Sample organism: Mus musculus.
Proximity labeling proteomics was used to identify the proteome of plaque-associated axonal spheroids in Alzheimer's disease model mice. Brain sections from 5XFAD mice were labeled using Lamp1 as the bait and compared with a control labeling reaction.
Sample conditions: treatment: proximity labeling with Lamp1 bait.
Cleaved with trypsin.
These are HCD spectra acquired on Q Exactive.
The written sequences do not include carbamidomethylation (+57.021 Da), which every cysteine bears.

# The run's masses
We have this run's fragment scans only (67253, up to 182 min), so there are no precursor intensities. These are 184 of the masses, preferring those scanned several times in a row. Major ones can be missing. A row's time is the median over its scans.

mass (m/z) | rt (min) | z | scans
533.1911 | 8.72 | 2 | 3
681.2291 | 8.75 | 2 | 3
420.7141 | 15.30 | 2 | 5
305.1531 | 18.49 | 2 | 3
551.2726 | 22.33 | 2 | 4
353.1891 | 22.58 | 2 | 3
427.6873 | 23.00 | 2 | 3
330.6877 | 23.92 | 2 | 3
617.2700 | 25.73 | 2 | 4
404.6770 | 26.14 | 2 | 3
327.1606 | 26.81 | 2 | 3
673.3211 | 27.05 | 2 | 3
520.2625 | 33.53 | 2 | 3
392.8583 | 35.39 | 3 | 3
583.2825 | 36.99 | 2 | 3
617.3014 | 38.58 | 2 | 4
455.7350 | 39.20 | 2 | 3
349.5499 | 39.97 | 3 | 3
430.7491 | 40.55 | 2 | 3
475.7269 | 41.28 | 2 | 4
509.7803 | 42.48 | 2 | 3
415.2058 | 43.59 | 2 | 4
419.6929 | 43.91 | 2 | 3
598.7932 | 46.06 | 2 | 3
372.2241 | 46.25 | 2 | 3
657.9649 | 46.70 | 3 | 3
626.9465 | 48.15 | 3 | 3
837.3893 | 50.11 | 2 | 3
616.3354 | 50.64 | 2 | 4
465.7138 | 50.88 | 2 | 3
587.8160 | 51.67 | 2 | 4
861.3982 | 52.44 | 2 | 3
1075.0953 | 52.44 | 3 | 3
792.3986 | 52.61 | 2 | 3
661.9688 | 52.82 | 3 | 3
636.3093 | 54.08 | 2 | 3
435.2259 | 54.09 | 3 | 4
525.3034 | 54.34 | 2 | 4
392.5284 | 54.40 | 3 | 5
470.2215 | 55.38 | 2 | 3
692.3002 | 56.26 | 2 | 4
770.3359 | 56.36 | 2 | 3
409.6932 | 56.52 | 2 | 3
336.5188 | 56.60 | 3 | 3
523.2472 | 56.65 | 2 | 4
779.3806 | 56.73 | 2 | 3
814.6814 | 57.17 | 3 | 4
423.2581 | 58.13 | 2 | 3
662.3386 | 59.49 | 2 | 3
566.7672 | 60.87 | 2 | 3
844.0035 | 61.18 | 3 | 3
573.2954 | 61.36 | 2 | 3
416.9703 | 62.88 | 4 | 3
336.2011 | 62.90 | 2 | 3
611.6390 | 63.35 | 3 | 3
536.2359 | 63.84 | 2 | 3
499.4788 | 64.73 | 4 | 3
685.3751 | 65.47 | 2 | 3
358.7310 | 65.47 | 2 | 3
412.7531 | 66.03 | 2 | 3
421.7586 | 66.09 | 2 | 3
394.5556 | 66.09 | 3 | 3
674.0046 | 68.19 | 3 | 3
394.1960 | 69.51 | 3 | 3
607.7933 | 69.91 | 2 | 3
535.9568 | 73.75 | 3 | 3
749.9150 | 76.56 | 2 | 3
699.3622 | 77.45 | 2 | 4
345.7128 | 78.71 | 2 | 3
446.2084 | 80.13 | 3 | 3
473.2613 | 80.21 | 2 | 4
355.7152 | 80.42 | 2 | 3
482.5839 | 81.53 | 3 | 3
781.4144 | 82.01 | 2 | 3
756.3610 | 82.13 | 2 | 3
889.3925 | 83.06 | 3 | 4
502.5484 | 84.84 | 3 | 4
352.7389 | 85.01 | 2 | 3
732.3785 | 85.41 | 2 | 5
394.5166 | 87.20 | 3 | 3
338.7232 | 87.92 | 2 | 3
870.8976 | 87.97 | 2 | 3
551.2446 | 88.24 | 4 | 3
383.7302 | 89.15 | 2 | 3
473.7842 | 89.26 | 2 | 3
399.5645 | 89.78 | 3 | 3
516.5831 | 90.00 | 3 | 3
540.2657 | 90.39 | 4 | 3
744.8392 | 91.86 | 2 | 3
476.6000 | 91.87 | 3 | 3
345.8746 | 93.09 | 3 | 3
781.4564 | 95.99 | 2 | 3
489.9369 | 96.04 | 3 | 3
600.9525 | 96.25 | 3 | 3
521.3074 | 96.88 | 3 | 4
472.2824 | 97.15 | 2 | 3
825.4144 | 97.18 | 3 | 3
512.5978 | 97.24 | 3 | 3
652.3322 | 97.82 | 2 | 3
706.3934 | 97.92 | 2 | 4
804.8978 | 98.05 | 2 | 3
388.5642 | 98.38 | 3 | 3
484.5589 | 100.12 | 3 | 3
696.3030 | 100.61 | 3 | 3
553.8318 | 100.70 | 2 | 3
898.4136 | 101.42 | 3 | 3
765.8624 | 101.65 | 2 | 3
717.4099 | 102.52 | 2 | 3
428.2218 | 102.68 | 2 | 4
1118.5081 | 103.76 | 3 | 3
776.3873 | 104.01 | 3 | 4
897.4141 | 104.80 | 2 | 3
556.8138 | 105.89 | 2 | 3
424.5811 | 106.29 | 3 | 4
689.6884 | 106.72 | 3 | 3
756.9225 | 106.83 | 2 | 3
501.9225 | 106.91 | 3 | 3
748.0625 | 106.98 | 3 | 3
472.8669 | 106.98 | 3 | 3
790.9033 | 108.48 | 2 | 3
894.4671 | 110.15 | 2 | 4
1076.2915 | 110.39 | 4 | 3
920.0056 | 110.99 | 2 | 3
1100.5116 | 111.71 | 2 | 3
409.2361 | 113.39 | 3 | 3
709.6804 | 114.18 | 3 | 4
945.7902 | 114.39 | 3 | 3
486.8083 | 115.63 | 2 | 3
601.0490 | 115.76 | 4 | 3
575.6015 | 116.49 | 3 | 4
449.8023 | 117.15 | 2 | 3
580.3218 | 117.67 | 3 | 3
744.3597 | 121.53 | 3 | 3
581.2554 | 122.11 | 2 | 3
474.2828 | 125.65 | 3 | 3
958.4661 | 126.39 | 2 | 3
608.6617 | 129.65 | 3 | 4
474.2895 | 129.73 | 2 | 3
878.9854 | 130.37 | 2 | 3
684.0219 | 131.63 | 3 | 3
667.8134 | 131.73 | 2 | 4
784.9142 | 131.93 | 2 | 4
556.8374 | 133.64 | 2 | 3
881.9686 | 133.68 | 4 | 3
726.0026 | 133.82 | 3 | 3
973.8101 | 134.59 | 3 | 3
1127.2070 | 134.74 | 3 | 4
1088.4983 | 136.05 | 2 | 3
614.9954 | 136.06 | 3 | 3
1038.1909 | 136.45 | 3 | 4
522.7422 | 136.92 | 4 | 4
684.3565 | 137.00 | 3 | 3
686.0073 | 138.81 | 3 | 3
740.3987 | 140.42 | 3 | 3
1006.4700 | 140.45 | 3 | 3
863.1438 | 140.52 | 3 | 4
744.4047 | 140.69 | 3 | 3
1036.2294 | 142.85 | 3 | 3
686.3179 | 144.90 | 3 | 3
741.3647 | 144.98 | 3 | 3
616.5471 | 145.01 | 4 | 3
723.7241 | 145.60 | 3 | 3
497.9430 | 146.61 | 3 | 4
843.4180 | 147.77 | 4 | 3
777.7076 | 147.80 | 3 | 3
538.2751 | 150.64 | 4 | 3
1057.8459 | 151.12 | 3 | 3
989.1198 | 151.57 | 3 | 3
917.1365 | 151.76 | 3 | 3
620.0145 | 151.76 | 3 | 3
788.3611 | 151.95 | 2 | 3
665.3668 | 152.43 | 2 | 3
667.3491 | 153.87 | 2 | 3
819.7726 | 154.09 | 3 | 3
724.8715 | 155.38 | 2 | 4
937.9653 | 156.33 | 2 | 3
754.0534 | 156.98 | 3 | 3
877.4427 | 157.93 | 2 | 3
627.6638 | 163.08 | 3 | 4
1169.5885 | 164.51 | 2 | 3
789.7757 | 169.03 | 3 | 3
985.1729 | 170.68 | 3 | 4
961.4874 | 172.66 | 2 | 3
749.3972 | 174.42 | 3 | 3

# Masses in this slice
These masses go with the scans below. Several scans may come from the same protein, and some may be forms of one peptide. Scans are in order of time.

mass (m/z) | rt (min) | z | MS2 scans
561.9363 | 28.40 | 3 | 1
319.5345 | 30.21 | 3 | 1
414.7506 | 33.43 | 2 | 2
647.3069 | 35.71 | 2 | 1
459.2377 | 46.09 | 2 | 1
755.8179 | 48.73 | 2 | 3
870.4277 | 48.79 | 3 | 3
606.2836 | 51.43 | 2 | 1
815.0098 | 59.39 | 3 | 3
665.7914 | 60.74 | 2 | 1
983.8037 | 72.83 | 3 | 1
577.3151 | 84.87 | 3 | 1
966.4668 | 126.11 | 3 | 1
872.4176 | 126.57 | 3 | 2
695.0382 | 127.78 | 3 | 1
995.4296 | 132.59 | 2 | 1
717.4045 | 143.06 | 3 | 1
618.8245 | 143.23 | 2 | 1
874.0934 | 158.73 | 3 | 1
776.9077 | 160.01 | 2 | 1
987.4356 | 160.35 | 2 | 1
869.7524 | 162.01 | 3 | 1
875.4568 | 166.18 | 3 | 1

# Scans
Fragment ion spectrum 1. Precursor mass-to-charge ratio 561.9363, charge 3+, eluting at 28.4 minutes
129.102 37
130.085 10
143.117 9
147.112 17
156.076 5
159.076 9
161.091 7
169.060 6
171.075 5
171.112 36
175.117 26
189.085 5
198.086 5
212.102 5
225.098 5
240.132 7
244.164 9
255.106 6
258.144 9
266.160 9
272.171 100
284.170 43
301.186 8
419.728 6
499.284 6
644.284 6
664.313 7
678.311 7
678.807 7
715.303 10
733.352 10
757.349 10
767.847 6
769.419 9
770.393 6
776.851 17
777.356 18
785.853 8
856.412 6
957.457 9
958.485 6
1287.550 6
Call: LGSASSSHTSIQEN[Deamidated]HK
ID confidence: very likely
Other contenders: LGSASSSHTSIQ[Deamidated]ENHK - long shot
Positional isomers that this scan does not fully resolve.
From: Calcium/calmodulin-dependent protein kinase type IV (Camk4, P08414)
What each peak is (best match): 129.10 [y1-18] | 130.09 [y1-17] | 143.12 [a2] | 147.11 [y1] | 171.11 [b2] | 240.13 [b3-18] | 258.14 [b3] | 266.16 [y2-18] | 284.17 [y2] | 678.31 [y12^2] | 678.81 [y12^2+i] | 757.35 [y14^2] | 776.85 [y15-18^2] | 777.36 [y15-18^2+i] | 785.85 [y15^2] | 856.41 [y7] | 957.46 [y8]

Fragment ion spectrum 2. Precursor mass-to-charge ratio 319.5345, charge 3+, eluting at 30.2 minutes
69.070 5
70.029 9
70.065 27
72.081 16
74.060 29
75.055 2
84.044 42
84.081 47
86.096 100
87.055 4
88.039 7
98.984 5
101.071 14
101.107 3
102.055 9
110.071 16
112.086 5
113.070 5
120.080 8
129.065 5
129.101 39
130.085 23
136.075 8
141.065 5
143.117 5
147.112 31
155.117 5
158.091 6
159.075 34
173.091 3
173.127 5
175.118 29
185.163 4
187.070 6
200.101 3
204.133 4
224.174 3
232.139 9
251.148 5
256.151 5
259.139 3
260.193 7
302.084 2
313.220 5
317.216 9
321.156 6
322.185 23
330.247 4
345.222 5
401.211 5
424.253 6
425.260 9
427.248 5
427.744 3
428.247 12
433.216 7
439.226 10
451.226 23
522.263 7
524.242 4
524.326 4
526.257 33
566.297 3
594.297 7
Call: KIAQAQGLK
ID confidence: near certain
From: Adenosine 5'-monophosphoramidase HINT2 (Hint2, Q9D0S9)
What each peak is: 74.06 [y1^2] | 84.04 [imm(Q-17)] | 84.08 [imm(K-17)] | 86.10 [imm(L/I)] | 101.07 [imm(Q)] | 101.11 [a1] | 129.10 [y1-18] | 130.09 [y1-17] | 147.11 [y1] | 224.17 [b2-18] | 260.19 [y2] | 313.22 [b3] | 317.22 [y3] | 424.25 [b4-17] | 428.25 [y4-17]

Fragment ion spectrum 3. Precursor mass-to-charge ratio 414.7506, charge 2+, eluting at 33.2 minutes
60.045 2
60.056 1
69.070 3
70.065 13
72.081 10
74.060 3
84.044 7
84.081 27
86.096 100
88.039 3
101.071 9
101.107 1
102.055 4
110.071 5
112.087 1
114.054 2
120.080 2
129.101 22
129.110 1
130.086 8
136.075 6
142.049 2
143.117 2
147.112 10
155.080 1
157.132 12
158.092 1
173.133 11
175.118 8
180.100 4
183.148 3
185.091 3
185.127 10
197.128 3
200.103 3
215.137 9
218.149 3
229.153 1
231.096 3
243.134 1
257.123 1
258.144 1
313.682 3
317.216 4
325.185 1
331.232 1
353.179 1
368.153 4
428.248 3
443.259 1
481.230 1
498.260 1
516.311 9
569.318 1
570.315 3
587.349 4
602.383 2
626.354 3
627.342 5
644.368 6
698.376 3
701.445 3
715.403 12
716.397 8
Compared with scan 2, this peptide measures about 128.10 Da lighter. Shared peaks include scan 2's y1 and y3. Shifted by that mass: that scan's b3 to 185.13 (b2 here).
Call: IAQAQGLK
ID confidence: near certain
From: Adenosine 5'-monophosphoramidase HINT2 (Hint2, Q9D0S9)
What each peak is: 84.04 [imm(Q-17)] | 84.08 [imm(K-17)] | 86.10 [imm(L/I)] | 101.07 [imm(Q)] | 101.11 [imm(K)] | 129.10 [y1-18] | 130.09 [y1-17] | 147.11 [y1] | 157.13 [a2] | 185.13 [b2] | 200.10 [internal AQ] | 257.12 [internal AQG] | 317.22 [y3] | 428.25 [y4-17] | 516.31 [y5] | 627.34 [y6-17] | 644.37 [y6] | 698.38 [y7-17] | 715.40 [y7]

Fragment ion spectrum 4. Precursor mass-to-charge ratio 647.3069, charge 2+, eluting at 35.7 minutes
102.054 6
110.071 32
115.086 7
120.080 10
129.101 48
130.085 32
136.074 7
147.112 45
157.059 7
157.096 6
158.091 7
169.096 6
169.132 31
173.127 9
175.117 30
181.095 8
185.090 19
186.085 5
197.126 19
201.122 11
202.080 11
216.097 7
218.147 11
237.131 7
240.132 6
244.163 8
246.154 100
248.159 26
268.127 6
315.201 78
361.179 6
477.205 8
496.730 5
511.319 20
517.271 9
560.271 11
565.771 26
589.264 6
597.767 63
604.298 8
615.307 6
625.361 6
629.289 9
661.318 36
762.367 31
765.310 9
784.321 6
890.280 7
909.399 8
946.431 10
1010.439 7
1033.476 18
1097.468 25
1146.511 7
Call: VPSTM[Oxidation]TGSGVDAR
ID confidence: near certain
From: Autophagy-related protein 9A (Atg9a, Q68FE2)
What each peak is: 129.10 [internal GV-28] | 157.10 [internal GV] | 158.09 [y1-17] | 169.13 [a2] | 175.12 [y1] | 185.09 [internal PS] | 197.13 [b2] | 202.08 [internal GSG] | 246.15 [y2] | 361.18 [y3] | 517.27 [y5] | 565.77 [y12-64^2] | 597.77 [y12^2] | 604.30 [y6] | 615.31 [prec-64^2] | 661.32 [y7] | 762.37 [y8] | 909.40 [y9] | 1010.44 [y10] | 1033.48 [y11-64] | 1097.47 [y11]

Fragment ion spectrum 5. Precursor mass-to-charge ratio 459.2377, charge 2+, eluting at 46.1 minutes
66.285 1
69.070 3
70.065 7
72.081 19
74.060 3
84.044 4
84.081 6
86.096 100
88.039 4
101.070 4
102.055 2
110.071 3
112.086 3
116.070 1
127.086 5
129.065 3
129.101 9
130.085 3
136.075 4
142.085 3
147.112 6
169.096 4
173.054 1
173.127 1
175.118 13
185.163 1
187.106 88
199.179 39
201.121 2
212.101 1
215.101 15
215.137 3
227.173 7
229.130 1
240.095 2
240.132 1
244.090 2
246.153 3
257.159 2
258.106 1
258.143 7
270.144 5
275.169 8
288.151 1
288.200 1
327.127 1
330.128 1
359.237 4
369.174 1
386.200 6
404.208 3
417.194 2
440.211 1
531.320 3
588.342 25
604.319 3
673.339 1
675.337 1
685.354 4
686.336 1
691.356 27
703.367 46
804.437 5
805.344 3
Call: DVDGATLAR
ID confidence: near certain
From: Alpha-internexin (Ina, P46660)
What each peak is: 72.08 [imm(V)] | 74.06 [imm(T)] | 86.10 [imm(L/I)] | 88.04 [a1] | 101.07 [internal GA-28] | 112.09 [imm(R-17)] | 129.07 [internal GA] | 173.05 [internal DG] | 175.12 [y1] | 187.11 [a2] | 215.10 [b2] | 215.14 [internal TL] | 229.13 [y2-17] | 244.09 [internal DGA] | 246.15 [y2] | 257.16 [y5-18^2] | 330.13 [b3] | 359.24 [y3] | 531.32 [y5] | 588.34 [y6] | 685.35 [y7-18] | 686.34 [y7-17] | 703.37 [y7]

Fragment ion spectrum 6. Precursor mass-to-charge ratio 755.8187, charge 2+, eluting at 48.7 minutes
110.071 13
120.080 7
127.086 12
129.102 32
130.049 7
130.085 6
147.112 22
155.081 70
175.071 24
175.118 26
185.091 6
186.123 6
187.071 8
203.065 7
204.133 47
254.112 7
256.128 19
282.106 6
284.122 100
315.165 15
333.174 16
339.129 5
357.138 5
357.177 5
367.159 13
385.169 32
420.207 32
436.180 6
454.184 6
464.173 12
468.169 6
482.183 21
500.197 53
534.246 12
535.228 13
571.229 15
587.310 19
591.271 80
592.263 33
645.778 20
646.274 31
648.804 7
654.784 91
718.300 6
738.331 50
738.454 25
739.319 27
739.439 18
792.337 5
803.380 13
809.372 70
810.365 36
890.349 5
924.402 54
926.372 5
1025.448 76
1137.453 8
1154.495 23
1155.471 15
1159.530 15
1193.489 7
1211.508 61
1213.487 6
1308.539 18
Call: DSPGETDAFGNSEGK
ID confidence: near certain
From: Glutaminase kidney isoform, mitochondrial (Gls, D3Z7P3)
What each peak is: 120.08 [imm(F)] | 127.09 [internal PG-28] | 129.10 [y1-18] | 130.09 [y1-17] | 147.11 [y1] | 155.08 [internal PG] | 175.07 [a2] | 185.09 [internal SP] | 186.12 [y2-18] | 187.07 [internal GE] | 203.07 [b2] | 204.13 [y2] | 282.11 [b3-18] | 284.12 [internal PGE] | 315.17 [y3-18] | 333.17 [y3] | 339.13 [b4-18] | 357.14 [b4] | 385.17 [internal PGET] | 420.21 [y4] | 468.17 [b5-18] | 500.20 [internal PGETD] | 534.25 [y5] | 571.23 [internal PGETDA] | 591.27 [y6] | 645.78 [y13-18^2] | 646.27 [y13-17^2] | 654.78 [y13^2] | 738.33 [y7] | 809.37 [y8] | 924.40 [y9] | 1025.45 [y10] | 1137.45 [y11-17] | 1154.50 [y11] | 1193.49 [y12-18] | 1211.51 [y12]

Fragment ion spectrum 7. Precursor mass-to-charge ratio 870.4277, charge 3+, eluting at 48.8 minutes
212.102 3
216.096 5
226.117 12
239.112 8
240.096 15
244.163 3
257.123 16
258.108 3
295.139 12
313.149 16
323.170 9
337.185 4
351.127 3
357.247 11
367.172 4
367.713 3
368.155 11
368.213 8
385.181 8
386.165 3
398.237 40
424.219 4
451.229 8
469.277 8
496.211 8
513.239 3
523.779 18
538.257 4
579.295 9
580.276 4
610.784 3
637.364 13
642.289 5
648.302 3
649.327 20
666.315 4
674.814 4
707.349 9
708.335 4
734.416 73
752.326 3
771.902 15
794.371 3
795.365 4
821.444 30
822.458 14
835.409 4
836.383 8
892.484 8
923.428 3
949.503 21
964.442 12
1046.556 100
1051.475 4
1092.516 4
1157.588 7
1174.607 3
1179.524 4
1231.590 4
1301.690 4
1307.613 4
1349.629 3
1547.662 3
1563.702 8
Call: GGTPPQQQQ[Deamidated]QQQQQPGASPPAAPGPK
ID confidence: toss-up
Other contenders: GGTPPQQQ[Deamidated]QQQQQQPGASPPAAPGPK - long shot; GGTPPQQQQQ[Deamidated]QQQQPGASPPAAPGPK - long shot
Positional isomers that this scan does not fully resolve.
From: Glutaminase kidney isoform, mitochondrial (Gls, D3Z7P3)
What each peak is (best match): 216.10 [b3] | 226.12 [internal PQ] | 244.16 [y2] | 257.12 [internal QQ] | 258.11 [internal QQ[Deamidated]] | 295.14 [b4-18] | 313.15 [b4] | 323.17 [internal PPQ] | 337.19 [internal PPAA] | 367.71 [y8^2] | 385.18 [internal QQQ] | 386.17 [internal QQQ[Deamidated]] | 398.24 [y4] | 424.22 [internal TPPQ] | 451.23 [internal PPQQ] | 469.28 [y5] | 513.24 [internal QQQQ] | 523.78 [y12^2] | 538.26 [b6] | 579.30 [y13-17^2] | 637.36 [y7] | 648.30 [b7-18] | 666.32 [b7] | 707.35 [y15-17^2] | 734.42 [y8] | 794.37 [b8] | 821.44 [y9] | 835.41 [y17-17^2] | 892.48 [y10] | 923.43 [b9] | 949.50 [y11] | 1046.56 [y12] | 1051.48 [b10] | 1157.59 [y13-17] | 1174.61 [y13] | 1179.52 [b11] | 1563.70 [b14]

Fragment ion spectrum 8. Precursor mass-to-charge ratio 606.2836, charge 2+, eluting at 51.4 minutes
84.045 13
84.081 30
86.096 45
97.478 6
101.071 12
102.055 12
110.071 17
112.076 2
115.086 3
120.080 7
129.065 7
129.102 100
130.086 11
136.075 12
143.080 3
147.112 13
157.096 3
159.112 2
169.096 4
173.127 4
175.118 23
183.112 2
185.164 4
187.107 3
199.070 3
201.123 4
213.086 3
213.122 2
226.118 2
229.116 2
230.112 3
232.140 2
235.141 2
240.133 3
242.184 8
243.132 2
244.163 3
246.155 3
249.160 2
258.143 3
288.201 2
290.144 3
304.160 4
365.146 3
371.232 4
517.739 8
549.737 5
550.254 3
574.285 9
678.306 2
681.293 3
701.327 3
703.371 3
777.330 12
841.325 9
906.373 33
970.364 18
Call: LKECMDM[Oxidation]LR
ID confidence: very likely
From: Glutaminase kidney isoform, mitochondrial (Gls, D3Z7P3)
What each peak is: 84.05 [imm(E-18)] | 84.08 [imm(K-17)] | 86.10 [imm(L/I)] | 102.06 [imm(E)] | 175.12 [y1] | 242.18 [b2] | 288.20 [y2] | 371.23 [b3] | 517.74 [y8-64^2] | 549.74 [y8^2] | 550.25 [y4] | 681.29 [y5] | 777.33 [b6] | 841.33 [y6] | 906.37 [y7-64] | 970.36 [y7]

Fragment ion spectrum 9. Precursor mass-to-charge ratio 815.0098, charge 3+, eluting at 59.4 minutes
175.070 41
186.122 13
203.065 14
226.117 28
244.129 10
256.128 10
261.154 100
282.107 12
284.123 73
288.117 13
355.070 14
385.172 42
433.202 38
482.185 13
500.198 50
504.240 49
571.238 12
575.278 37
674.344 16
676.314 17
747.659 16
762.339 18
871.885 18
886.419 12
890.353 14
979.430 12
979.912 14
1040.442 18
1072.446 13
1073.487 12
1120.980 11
Call: DSPGETDAFGN[Deamidated]SEGKEM[Oxidation]VAAGDNK
ID confidence: very likely
From: Glutaminase kidney isoform, mitochondrial (Gls, D3Z7P3)
What each peak is: 175.07 [a2] | 186.12 [internal GK] | 203.07 [b2] | 244.13 [y2-17] | 261.15 [y2] | 282.11 [b3-18] | 284.12 [internal PGE] | 288.12 [internal GET] | 385.17 [internal PGET] | 433.20 [y4] | 500.20 [internal PGETD] | 504.24 [y5] | 575.28 [y6] | 674.34 [y7] | 676.31 [y13^2] | 747.66 [y22^3] | 762.34 [y15^2] | 886.42 [y9-64] | 979.43 [y19^2] | 1072.45 [y21^2] | 1120.98 [y22^2]

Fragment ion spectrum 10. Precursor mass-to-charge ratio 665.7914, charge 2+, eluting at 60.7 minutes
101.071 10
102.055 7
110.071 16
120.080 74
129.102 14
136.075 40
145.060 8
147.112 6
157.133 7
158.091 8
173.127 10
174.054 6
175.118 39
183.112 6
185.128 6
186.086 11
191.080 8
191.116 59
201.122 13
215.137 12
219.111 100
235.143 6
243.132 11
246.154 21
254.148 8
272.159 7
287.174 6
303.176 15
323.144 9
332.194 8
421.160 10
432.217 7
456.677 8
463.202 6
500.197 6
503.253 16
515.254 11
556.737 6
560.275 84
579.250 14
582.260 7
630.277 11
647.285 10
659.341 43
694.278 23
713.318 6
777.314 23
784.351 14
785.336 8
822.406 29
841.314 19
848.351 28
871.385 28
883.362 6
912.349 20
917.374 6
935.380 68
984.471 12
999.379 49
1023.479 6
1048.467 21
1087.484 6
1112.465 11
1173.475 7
Call: FALSAM[Oxidation]DM[Oxidation]EQR
ID confidence: near certain
From: Glutaminase kidney isoform, mitochondrial (Gls, D3Z7P3)
What each peak is: 101.07 [imm(Q)] | 102.06 [imm(E)] | 120.08 [imm(F)] | 157.13 [internal AL-28] | 158.09 [y1-17] | 173.13 [internal LS-28] | 175.12 [y1] | 183.11 [internal LS-18] | 185.13 [internal AL] | 191.12 [a2] | 201.12 [internal LS] | 219.11 [b2] | 254.15 [internal ALS-18] | 272.16 [internal ALS] | 303.18 [y2] | 332.19 [b3] | 421.16 [y6^2] | 432.22 [y3] | 456.68 [y7^2] | 500.20 [y8^2] | 515.25 [y4-64] | 556.74 [y9^2] | 579.25 [y4] | 630.28 [y5-64] | 694.28 [y5] | 777.31 [y6-64] | 841.31 [y6] | 848.35 [y7-64] | 912.35 [y7] | 935.38 [y8-64] | 999.38 [y8] | 1048.47 [y9-64] | 1112.47 [y9]

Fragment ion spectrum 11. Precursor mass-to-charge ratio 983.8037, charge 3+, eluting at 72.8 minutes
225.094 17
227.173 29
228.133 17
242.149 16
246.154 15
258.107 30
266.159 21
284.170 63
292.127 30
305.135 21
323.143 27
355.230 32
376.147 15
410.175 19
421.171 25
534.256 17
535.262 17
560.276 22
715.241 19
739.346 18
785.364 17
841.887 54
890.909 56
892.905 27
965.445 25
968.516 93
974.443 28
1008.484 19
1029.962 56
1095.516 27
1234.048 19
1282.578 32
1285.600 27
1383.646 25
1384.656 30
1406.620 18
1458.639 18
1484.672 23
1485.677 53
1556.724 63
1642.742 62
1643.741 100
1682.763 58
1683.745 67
Call: ILQEYQVQYTPQGDSDDGKGNQTVHK with an M+1 precursor
ID confidence: toss-up
From: Glutaminase kidney isoform, mitochondrial (Gls, D3Z7P3), if the peptide is right
What each peak is: 227.17 [b2] | 266.16 [y2-18] | 284.17 [y2] | 355.23 [b3] | 421.17 [internal QEY] | 841.89 [y16^2] | 968.52 [y9] | 1285.60 [y12] | 1682.76 [y16]

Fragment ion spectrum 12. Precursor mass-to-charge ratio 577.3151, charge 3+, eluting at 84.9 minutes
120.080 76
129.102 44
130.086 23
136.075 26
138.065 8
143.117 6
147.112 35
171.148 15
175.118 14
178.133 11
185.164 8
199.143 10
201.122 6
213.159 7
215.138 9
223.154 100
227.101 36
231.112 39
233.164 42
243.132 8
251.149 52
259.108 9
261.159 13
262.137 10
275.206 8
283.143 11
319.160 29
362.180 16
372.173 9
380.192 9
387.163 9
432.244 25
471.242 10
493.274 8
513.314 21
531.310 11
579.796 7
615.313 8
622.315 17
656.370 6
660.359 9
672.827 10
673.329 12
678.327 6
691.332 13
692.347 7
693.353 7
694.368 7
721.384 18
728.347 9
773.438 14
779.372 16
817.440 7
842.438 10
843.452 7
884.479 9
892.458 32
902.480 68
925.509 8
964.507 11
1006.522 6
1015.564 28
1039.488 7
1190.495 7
Call: KFSSPPPLAIGTSSPSR with an M+1 precursor
ID confidence: toss-up
Other contenders: LSNLGENKHYEVAKK - long shot
More than one sequence is compatible with the scan.
From: Ras-specific guanine nucleotide-releasing factor 1 (Rasgrf1, P27671), if the peptide is right
What each peak is (best match): 120.08 [imm(F)] | 175.12 [y1] | 673.33 [y7-18] | 691.33 [y7] | 925.51 [b9]

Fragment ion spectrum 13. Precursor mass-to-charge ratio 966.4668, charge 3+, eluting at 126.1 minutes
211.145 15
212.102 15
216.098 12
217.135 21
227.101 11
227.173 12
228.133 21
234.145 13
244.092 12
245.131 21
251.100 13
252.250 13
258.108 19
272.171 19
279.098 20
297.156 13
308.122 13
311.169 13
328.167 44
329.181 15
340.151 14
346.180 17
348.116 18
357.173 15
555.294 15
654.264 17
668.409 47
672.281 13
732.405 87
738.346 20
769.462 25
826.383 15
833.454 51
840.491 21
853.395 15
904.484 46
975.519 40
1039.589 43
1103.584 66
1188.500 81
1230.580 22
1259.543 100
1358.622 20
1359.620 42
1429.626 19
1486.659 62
Call: QEVFAYSPSPSSESPSLGAAATPIIM[Oxidation]SR with an M+1 precursor
ID confidence: very likely
From: Rap1 GTPase-activating protein 2 (Rap1gap2, Q5SVL6)
What each peak is: 258.11 [b2] | 329.18 [a3] | 340.15 [b3-17] | 357.17 [b3] | 668.41 [y6-64] | 732.41 [y6] | 738.35 [b6] | 833.45 [y7] | 840.49 [y8-64] | 904.48 [y8] | 975.52 [y9] | 1039.59 [y11-64] | 1103.58 [y11]

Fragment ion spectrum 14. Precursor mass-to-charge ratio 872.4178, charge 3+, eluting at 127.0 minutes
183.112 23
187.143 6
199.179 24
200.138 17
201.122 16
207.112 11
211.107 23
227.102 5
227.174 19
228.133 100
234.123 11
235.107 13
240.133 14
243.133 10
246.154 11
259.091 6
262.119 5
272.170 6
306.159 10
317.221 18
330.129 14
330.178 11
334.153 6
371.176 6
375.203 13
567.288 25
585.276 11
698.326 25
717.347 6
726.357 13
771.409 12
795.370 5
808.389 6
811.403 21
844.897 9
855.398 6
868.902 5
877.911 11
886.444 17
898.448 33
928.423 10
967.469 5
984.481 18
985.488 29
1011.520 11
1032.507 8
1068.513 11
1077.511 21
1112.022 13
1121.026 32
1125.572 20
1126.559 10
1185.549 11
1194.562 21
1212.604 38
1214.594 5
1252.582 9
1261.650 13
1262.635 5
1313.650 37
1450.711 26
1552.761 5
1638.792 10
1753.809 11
Call: LNFSGETLDSTHTSNLSLMSYAAR
ID confidence: near certain
From: NLR family member X1 (Nlrx1, Q3TL44)
What each peak is: 183.11 [internal LS-18] | 200.14 [a2] | 201.12 [internal LS] | 207.11 [internal FS-28] | 211.11 [b2-17] | 228.13 [b2] | 234.12 [internal NF-28] | 235.11 [internal FS] | 246.15 [y2] | 262.12 [internal NF] | 375.20 [b3] | 567.29 [y5] | 698.33 [y6] | 717.35 [y13-17^2] | 868.90 [y16-17^2] | 898.45 [y8] | 984.48 [y18^2] | 1011.52 [y9] | 1077.51 [y20^2] | 1112.02 [y21-18^2] | 1121.03 [y21^2] | 1125.57 [y10] | 1185.55 [b22^2] | 1194.56 [y22^2] | 1212.60 [y11] | 1313.65 [y12] | 1450.71 [y13] | 1638.79 [y15] | 1753.81 [y16]

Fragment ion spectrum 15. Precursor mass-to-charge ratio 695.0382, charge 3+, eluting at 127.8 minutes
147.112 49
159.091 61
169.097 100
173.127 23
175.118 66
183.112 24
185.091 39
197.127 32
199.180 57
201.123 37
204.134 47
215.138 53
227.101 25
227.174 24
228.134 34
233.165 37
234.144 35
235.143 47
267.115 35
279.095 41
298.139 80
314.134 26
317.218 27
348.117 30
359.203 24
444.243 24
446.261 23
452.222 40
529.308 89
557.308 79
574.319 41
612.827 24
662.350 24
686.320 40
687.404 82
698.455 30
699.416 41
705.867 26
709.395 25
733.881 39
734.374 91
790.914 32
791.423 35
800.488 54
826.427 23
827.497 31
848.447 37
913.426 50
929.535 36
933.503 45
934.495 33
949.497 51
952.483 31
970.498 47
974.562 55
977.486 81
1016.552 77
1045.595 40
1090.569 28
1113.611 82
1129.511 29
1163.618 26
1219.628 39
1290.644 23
Call: AKGPGAGGLSSSPSEILQELGK
ID confidence: near certain
From: Glutaminase kidney isoform, mitochondrial (Gls, D3Z7P3)
What each peak is: 147.11 [y1] | 169.10 [b4-17^2] | 183.11 [b2-17] | 204.13 [y2] | 228.13 [internal GGL] | 314.13 [internal PSE] | 317.22 [y3] | 446.26 [y4] | 557.31 [y10^2] | 574.32 [y5] | 687.40 [y6] | 709.40 [b9] | 800.49 [y7] | 929.54 [y8] | 952.48 [b12-18] | 970.50 [b12] | 1016.55 [y9] | 1113.61 [y10]

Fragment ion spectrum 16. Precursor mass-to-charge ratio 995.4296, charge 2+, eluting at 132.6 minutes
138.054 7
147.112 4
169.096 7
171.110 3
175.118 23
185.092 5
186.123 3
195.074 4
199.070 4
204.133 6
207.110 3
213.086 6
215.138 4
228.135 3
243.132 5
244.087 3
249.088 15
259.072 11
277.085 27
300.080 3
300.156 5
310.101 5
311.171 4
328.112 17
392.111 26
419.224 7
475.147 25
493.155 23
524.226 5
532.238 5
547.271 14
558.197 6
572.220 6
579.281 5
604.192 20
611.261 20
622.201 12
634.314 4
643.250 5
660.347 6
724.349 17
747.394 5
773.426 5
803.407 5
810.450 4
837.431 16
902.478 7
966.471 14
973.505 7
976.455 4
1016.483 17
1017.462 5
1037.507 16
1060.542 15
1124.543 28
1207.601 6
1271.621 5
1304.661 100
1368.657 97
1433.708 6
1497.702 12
Call: M[Oxidation]EDTEPFSAELLSAMM[Oxidation]R
ID confidence: toss-up
Other contenders: M[Oxidation]EDTEPFSAELLSAM[Oxidation]MR - toss-up
Positional isomers that this scan does not fully resolve.
From: Guanine nucleotide-binding protein G(o) subunit alpha (Gnao1, P18872)
What each peak is (best match): 175.12 [y1] | 213.09 [b2-64] | 215.14 [internal EL-28] | 243.13 [internal EL] | 249.09 [a2] | 259.07 [b2-18] | 277.09 [b2] | 328.11 [b3-64] | 392.11 [b3] | 475.15 [b4-18] | 493.16 [b4] | 524.23 [y4] | 532.24 [internal PFSAE] | 604.19 [b5-18] | 611.26 [y5] | 622.20 [b5] | 660.35 [y6-64] | 724.35 [y6] | 773.43 [y7-64] | 837.43 [y7] | 902.48 [y8-64] | 966.47 [y8] | 973.51 [y9-64] | 1037.51 [y9] | 1060.54 [y10-64] | 1124.54 [y10] | 1271.62 [y11] | 1304.66 [y12-64] | 1368.66 [y12] | 1433.71 [y13-64] | 1497.70 [y13]

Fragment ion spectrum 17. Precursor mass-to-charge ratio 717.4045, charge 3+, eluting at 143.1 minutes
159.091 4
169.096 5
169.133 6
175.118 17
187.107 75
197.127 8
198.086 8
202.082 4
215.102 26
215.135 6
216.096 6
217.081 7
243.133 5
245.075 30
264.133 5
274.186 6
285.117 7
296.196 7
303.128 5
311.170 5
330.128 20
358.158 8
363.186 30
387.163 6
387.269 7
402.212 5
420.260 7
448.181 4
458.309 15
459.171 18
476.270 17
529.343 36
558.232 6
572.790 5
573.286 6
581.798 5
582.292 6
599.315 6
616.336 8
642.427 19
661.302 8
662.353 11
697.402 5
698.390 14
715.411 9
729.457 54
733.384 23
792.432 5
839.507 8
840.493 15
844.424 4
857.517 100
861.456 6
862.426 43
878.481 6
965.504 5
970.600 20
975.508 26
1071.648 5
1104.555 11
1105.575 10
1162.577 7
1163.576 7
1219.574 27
Call: QYKPVVYSNTIQSLAAIVR
ID confidence: near certain
From: Guanine nucleotide-binding protein G(o) subunit alpha (Gnao1, P18872)
What each peak is: 169.13 [internal PV-28] | 175.12 [y1] | 197.13 [internal PV] | 198.09 [internal NT-18] | 202.08 [internal SN] | 216.10 [internal NT] | 264.13 [a2] | 274.19 [y2] | 285.12 [internal SNT-18] | 296.20 [internal PVV] | 303.13 [internal SNT] | 387.27 [y3] | 402.21 [b3-18] | 420.26 [y8-18^2] | 458.31 [y4] | 529.34 [y5] | 581.80 [b10-18^2] | 582.29 [b10-17^2] | 599.32 [b5-17] | 642.43 [y6] | 697.40 [b6-18] | 698.39 [b6-17] | 715.41 [b6] | 729.46 [y7] | 839.51 [y8-18] | 840.49 [y8-17] | 857.52 [y8] | 878.48 [b7] | 965.50 [b8] | 970.60 [y9] | 1071.65 [y10] | 1162.58 [b10-18] | 1163.58 [b10-17]

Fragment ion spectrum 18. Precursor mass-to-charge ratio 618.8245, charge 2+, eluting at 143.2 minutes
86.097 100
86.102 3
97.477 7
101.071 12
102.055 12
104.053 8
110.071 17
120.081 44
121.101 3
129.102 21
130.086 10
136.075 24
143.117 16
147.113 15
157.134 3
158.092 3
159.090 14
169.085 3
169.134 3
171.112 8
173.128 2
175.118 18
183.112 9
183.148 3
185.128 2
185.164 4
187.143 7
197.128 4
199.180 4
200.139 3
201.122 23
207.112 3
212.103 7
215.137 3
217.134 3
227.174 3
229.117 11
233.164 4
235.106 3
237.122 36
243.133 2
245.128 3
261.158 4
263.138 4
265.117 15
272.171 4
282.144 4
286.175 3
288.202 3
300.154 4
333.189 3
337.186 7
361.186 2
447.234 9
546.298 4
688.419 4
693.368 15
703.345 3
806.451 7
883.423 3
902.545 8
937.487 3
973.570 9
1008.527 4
Call: EVAMIFVNWK
ID confidence: near certain
From: Intersectin-1 (Itsn1, Q9Z0R4)
What each peak is: 86.10 [imm(L/I)] | 102.06 [a1] | 104.05 [imm(M)] | 120.08 [imm(F)] | 129.10 [y1-18] | 130.09 [y1-17] | 143.12 [internal VA-28] | 147.11 [y1] | 159.09 [imm(W)] | 171.11 [internal VA] | 201.12 [a2] | 229.12 [b2] | 233.16 [internal IF-28] | 261.16 [internal IF] | 282.14 [b3-18] | 300.15 [b3] | 333.19 [y2] | 361.19 [internal FVN] | 447.23 [y3] | 546.30 [y4] | 693.37 [y5] | 806.45 [y6] | 937.49 [y7] | 1008.53 [y8]

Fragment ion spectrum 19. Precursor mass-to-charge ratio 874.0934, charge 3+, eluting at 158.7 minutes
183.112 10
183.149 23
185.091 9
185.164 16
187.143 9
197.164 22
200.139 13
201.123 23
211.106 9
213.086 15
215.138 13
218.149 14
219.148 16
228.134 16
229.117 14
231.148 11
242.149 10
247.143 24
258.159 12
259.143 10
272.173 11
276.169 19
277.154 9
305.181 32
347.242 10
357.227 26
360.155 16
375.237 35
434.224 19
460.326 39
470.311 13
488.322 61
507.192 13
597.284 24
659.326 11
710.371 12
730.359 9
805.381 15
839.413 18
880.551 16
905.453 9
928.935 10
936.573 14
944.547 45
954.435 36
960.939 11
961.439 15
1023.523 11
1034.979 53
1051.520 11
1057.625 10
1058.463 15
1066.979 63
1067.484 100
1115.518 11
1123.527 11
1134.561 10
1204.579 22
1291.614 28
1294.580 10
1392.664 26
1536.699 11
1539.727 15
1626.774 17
Call: KFVIPDFM[Oxidation]SFTSHIDELYESAK
ID confidence: near certain
From: Glutaminase kidney isoform, mitochondrial (Gls, D3Z7P3)
What each peak is: 185.09 [internal PD-28] | 200.14 [y2-18] | 201.12 [y2-17] | 213.09 [internal PD] | 218.15 [y2] | 219.15 [internal FV-28] | 229.12 [internal ID] | 247.14 [internal FV] | 258.16 [b2-18] | 259.14 [b2-17] | 276.17 [b2] | 277.15 [internal LY] | 305.18 [y3] | 347.24 [a3] | 357.23 [b3-18] | 360.16 [internal PDF] | 375.24 [b3] | 434.22 [y4] | 460.33 [a4] | 470.31 [b4-18] | 488.32 [b4] | 507.19 [internal PDFM[Oxidation]] | 597.28 [y5] | 710.37 [y6] | 805.38 [y14-17^2] | 839.41 [y7] | 928.94 [y16-64^2] | 954.44 [y8] | 960.94 [y16^2] | 961.44 [y16^2+i] | 1034.98 [y18-64^2] | 1058.46 [y18-17^2] | 1066.98 [y18^2] | 1067.48 [y18^2+i] | 1123.53 [y19^2] | 1204.58 [y10] | 1291.61 [y11] | 1392.66 [y12] | 1536.70 [b13-17] | 1539.73 [y13] | 1626.77 [y14]

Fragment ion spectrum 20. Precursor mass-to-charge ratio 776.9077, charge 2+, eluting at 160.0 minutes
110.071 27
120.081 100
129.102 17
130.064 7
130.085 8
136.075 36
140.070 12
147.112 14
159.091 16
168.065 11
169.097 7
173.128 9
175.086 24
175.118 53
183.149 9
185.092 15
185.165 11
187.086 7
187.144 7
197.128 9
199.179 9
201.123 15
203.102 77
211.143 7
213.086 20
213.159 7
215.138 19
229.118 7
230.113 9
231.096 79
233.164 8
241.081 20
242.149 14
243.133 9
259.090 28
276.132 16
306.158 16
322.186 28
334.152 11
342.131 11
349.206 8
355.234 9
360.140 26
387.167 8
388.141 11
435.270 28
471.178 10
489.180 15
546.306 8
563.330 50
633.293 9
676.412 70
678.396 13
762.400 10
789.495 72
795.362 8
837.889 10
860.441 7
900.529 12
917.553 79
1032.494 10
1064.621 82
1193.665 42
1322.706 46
Call: TEEEFQLLQIFR
ID confidence: near certain
From: NLR family member X1 (Nlrx1, Q3TL44)
What each peak is: 120.08 [imm(F)] | 175.12 [y1] | 203.10 [a2] | 213.09 [b2-18] | 231.10 [b2] | 241.08 [internal EE-18] | 242.15 [internal QL] | 259.09 [internal EE] | 276.13 [internal FQ] | 322.19 [y2] | 342.13 [b3-18] | 355.23 [internal QLL] | 360.14 [b3] | 435.27 [y3] | 489.18 [b4] | 546.31 [y4-17] | 563.33 [y4] | 676.41 [y5] | 789.50 [y6] | 900.53 [y7-17] | 917.55 [y7] | 1064.62 [y8] | 1193.67 [y9] | 1322.71 [y10]

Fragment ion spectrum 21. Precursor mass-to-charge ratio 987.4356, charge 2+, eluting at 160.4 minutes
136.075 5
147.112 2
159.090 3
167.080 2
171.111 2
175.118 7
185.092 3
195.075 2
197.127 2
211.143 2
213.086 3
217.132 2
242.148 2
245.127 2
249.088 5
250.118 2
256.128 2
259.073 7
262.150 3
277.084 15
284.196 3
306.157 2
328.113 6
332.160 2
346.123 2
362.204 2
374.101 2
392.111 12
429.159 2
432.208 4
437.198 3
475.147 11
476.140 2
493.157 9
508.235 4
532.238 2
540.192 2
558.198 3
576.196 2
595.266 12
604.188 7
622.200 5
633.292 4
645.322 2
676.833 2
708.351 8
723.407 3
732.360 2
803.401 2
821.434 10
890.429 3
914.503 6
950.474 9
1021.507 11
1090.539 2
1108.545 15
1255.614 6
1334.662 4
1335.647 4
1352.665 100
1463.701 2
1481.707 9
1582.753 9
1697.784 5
Call: M[Oxidation]EDTEPFSAELLSAMMR
ID confidence: near certain
From: Guanine nucleotide-binding protein G(o) subunit alpha (Gnao1, P18872)
What each peak is: 175.12 [y1] | 213.09 [b2-64] | 217.13 [internal PF-28] | 245.13 [internal PF] | 249.09 [a2] | 259.07 [b2-18] | 277.08 [b2] | 306.16 [y2] | 328.11 [b3-64] | 332.16 [internal PFS] | 346.12 [internal EDT] | 374.10 [b3-18] | 392.11 [b3] | 429.16 [b4-64] | 437.20 [y3] | 475.15 [b4-18] | 493.16 [b4] | 508.24 [y4] | 532.24 [internal PFSAE] | 558.20 [b5-64] | 595.27 [y5] | 604.19 [b5-18] | 622.20 [b5] | 645.32 [internal PFSAEL] | 676.83 [y12^2] | 708.35 [y6] | 821.43 [y7] | 950.47 [y8] | 1021.51 [y9] | 1090.54 [y10-18] | 1108.55 [y10] | 1255.61 [y11] | 1334.66 [y12-18] | 1335.65 [y12-17] | 1352.67 [y12] | 1463.70 [y13-18] | 1481.71 [y13] | 1582.75 [y14] | 1697.78 [y15]

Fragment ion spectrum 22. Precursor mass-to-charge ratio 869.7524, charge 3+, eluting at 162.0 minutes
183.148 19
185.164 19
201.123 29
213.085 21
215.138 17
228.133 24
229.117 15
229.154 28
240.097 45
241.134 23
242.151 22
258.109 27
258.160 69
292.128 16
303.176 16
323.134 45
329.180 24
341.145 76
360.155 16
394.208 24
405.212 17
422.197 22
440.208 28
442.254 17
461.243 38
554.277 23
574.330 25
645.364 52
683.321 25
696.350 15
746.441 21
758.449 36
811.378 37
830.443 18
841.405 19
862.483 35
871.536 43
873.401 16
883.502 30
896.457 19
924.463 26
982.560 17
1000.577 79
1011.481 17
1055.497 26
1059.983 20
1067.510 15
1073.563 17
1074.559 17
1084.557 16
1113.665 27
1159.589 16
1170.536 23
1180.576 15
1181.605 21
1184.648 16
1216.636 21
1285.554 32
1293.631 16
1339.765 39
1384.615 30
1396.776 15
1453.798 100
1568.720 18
Call: EQTVQYILTM[Oxidation]VDDMLQENHQR
ID confidence: very likely
From: V-type proton ATPase subunit H (Atp6v1h, Q8BVE3)
What each peak is: 240.10 [b2-18] | 258.11 [b2] | 303.18 [y2] | 329.18 [internal QTV] | 341.15 [b3-18] | 360.16 [internal DML] | 405.21 [internal QYI] | 440.21 [b4-18] | 461.24 [internal LTM[Oxidation]V] | 554.28 [y4] | 683.32 [y5] | 811.38 [y6] | 841.41 [y14-64^2] | 873.40 [y14^2] | 924.46 [y7] | 1011.48 [y16^2] | 1055.50 [y8] | 1159.59 [b10-64] | 1170.54 [y9] | 1285.55 [y10] | 1384.62 [y11]

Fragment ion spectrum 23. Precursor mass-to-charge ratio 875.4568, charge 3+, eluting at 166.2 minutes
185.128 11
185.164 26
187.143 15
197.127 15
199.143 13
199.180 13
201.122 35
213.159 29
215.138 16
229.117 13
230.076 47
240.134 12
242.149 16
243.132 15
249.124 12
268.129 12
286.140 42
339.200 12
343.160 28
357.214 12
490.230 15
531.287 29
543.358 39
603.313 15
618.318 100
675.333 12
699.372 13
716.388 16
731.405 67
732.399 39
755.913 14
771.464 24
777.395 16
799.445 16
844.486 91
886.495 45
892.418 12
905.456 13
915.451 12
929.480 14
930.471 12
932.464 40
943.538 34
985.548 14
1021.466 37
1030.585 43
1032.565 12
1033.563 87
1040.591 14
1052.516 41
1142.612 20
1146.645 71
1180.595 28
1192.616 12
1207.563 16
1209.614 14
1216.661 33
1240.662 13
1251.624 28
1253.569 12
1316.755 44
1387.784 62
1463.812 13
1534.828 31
Call: VVASLTEGTAVSEYWSVILSEVQR with an M+1 precursor
ID confidence: very likely
From: NLR family member X1 (Nlrx1, Q3TL44)
What each peak is: 199.14 [b2] | 339.20 [b4-18] | 357.21 [b4] | 531.29 [y4] | 618.32 [y5] | 731.41 [y6] | 844.49 [y7] | 929.48 [b10] | 1030.59 [y9] | 1216.66 [y10]

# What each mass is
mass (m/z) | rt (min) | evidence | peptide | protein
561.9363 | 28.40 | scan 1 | LGSASSSHTSIQEN[Deamidated]HK (site uncertain) | Camk4
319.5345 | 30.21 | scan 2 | KIAQAQGLK | Hint2
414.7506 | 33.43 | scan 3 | IAQAQGLK | Hint2
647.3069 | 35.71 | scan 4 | VPSTM[Oxidation]TGSGVDAR | Atg9a
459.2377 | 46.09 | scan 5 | DVDGATLAR | Ina
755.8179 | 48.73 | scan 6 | DSPGETDAFGNSEGK | Gls
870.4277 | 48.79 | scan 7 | GGTPPQQQQ[Deamidated]QQQQQPGASPPAAPGPK (site uncertain) | Gls
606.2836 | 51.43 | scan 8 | LKECMDM[Oxidation]LR | Gls
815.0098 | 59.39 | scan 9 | DSPGETDAFGN[Deamidated]SEGKEM[Oxidation]VAAGDNK | Gls
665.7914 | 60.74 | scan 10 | FALSAM[Oxidation]DM[Oxidation]EQR | Gls
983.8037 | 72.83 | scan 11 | ILQEYQVQYTPQGDSDDGKGNQTVHK with an M+1 precursor (only a guess) | Gls, if the peptide is right
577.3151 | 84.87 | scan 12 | KFSSPPPLAIGTSSPSR with an M+1 precursor (only a guess) | Rasgrf1, if the peptide is right
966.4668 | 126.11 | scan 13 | QEVFAYSPSPSSESPSLGAAATPIIM[Oxidation]SR with an M+1 precursor | Rap1gap2
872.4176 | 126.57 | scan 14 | LNFSGETLDSTHTSNLSLMSYAAR | Nlrx1
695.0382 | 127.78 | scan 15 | AKGPGAGGLSSSPSEILQELGK | Gls
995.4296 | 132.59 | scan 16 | M[Oxidation]EDTEPFSAELLSAMM[Oxidation]R (site uncertain) | Gnao1
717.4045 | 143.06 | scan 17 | QYKPVVYSNTIQSLAAIVR | Gnao1
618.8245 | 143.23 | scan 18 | EVAMIFVNWK | Itsn1
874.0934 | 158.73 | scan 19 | KFVIPDFM[Oxidation]SFTSHIDELYESAK | Gls
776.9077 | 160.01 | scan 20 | TEEEFQLLQIFR | Nlrx1
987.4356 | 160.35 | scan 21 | M[Oxidation]EDTEPFSAELLSAMMR | Gnao1
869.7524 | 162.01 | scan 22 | EQTVQYILTM[Oxidation]VDDMLQENHQR | Atp6v1h
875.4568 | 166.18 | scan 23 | VVASLTEGTAVSEYWSVILSEVQR with an M+1 precursor | Nlrx1

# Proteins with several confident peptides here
- Scans 2 and 3: 2 peptides of Adenosine 5'-monophosphoramidase HINT2 (Hint2, Q9D0S9). These scans cover residues 120-128 of its 163 residues.
- Scans 6, 7, 8, 9, 10, 15 and 19: 7 peptides of Glutaminase kidney isoform, mitochondrial (Gls, D3Z7P3). These scans cover residues 64-135, 180-188, 223-244 and 577-587 of its 674 residues. Scan 11 may belong here too.
- Scans 14, 20 and 23: 3 peptides of NLR family member X1 (Nlrx1, Q3TL44). These scans cover residues 404-427, 459-470 and 896-919 of its 975 residues.
- Scans 16, 17 and 21: 2 peptides of Guanine nucleotide-binding protein G(o) subunit alpha (Gnao1, P18872). These scans cover residues 68-86 and 114-130 of its 354 residues.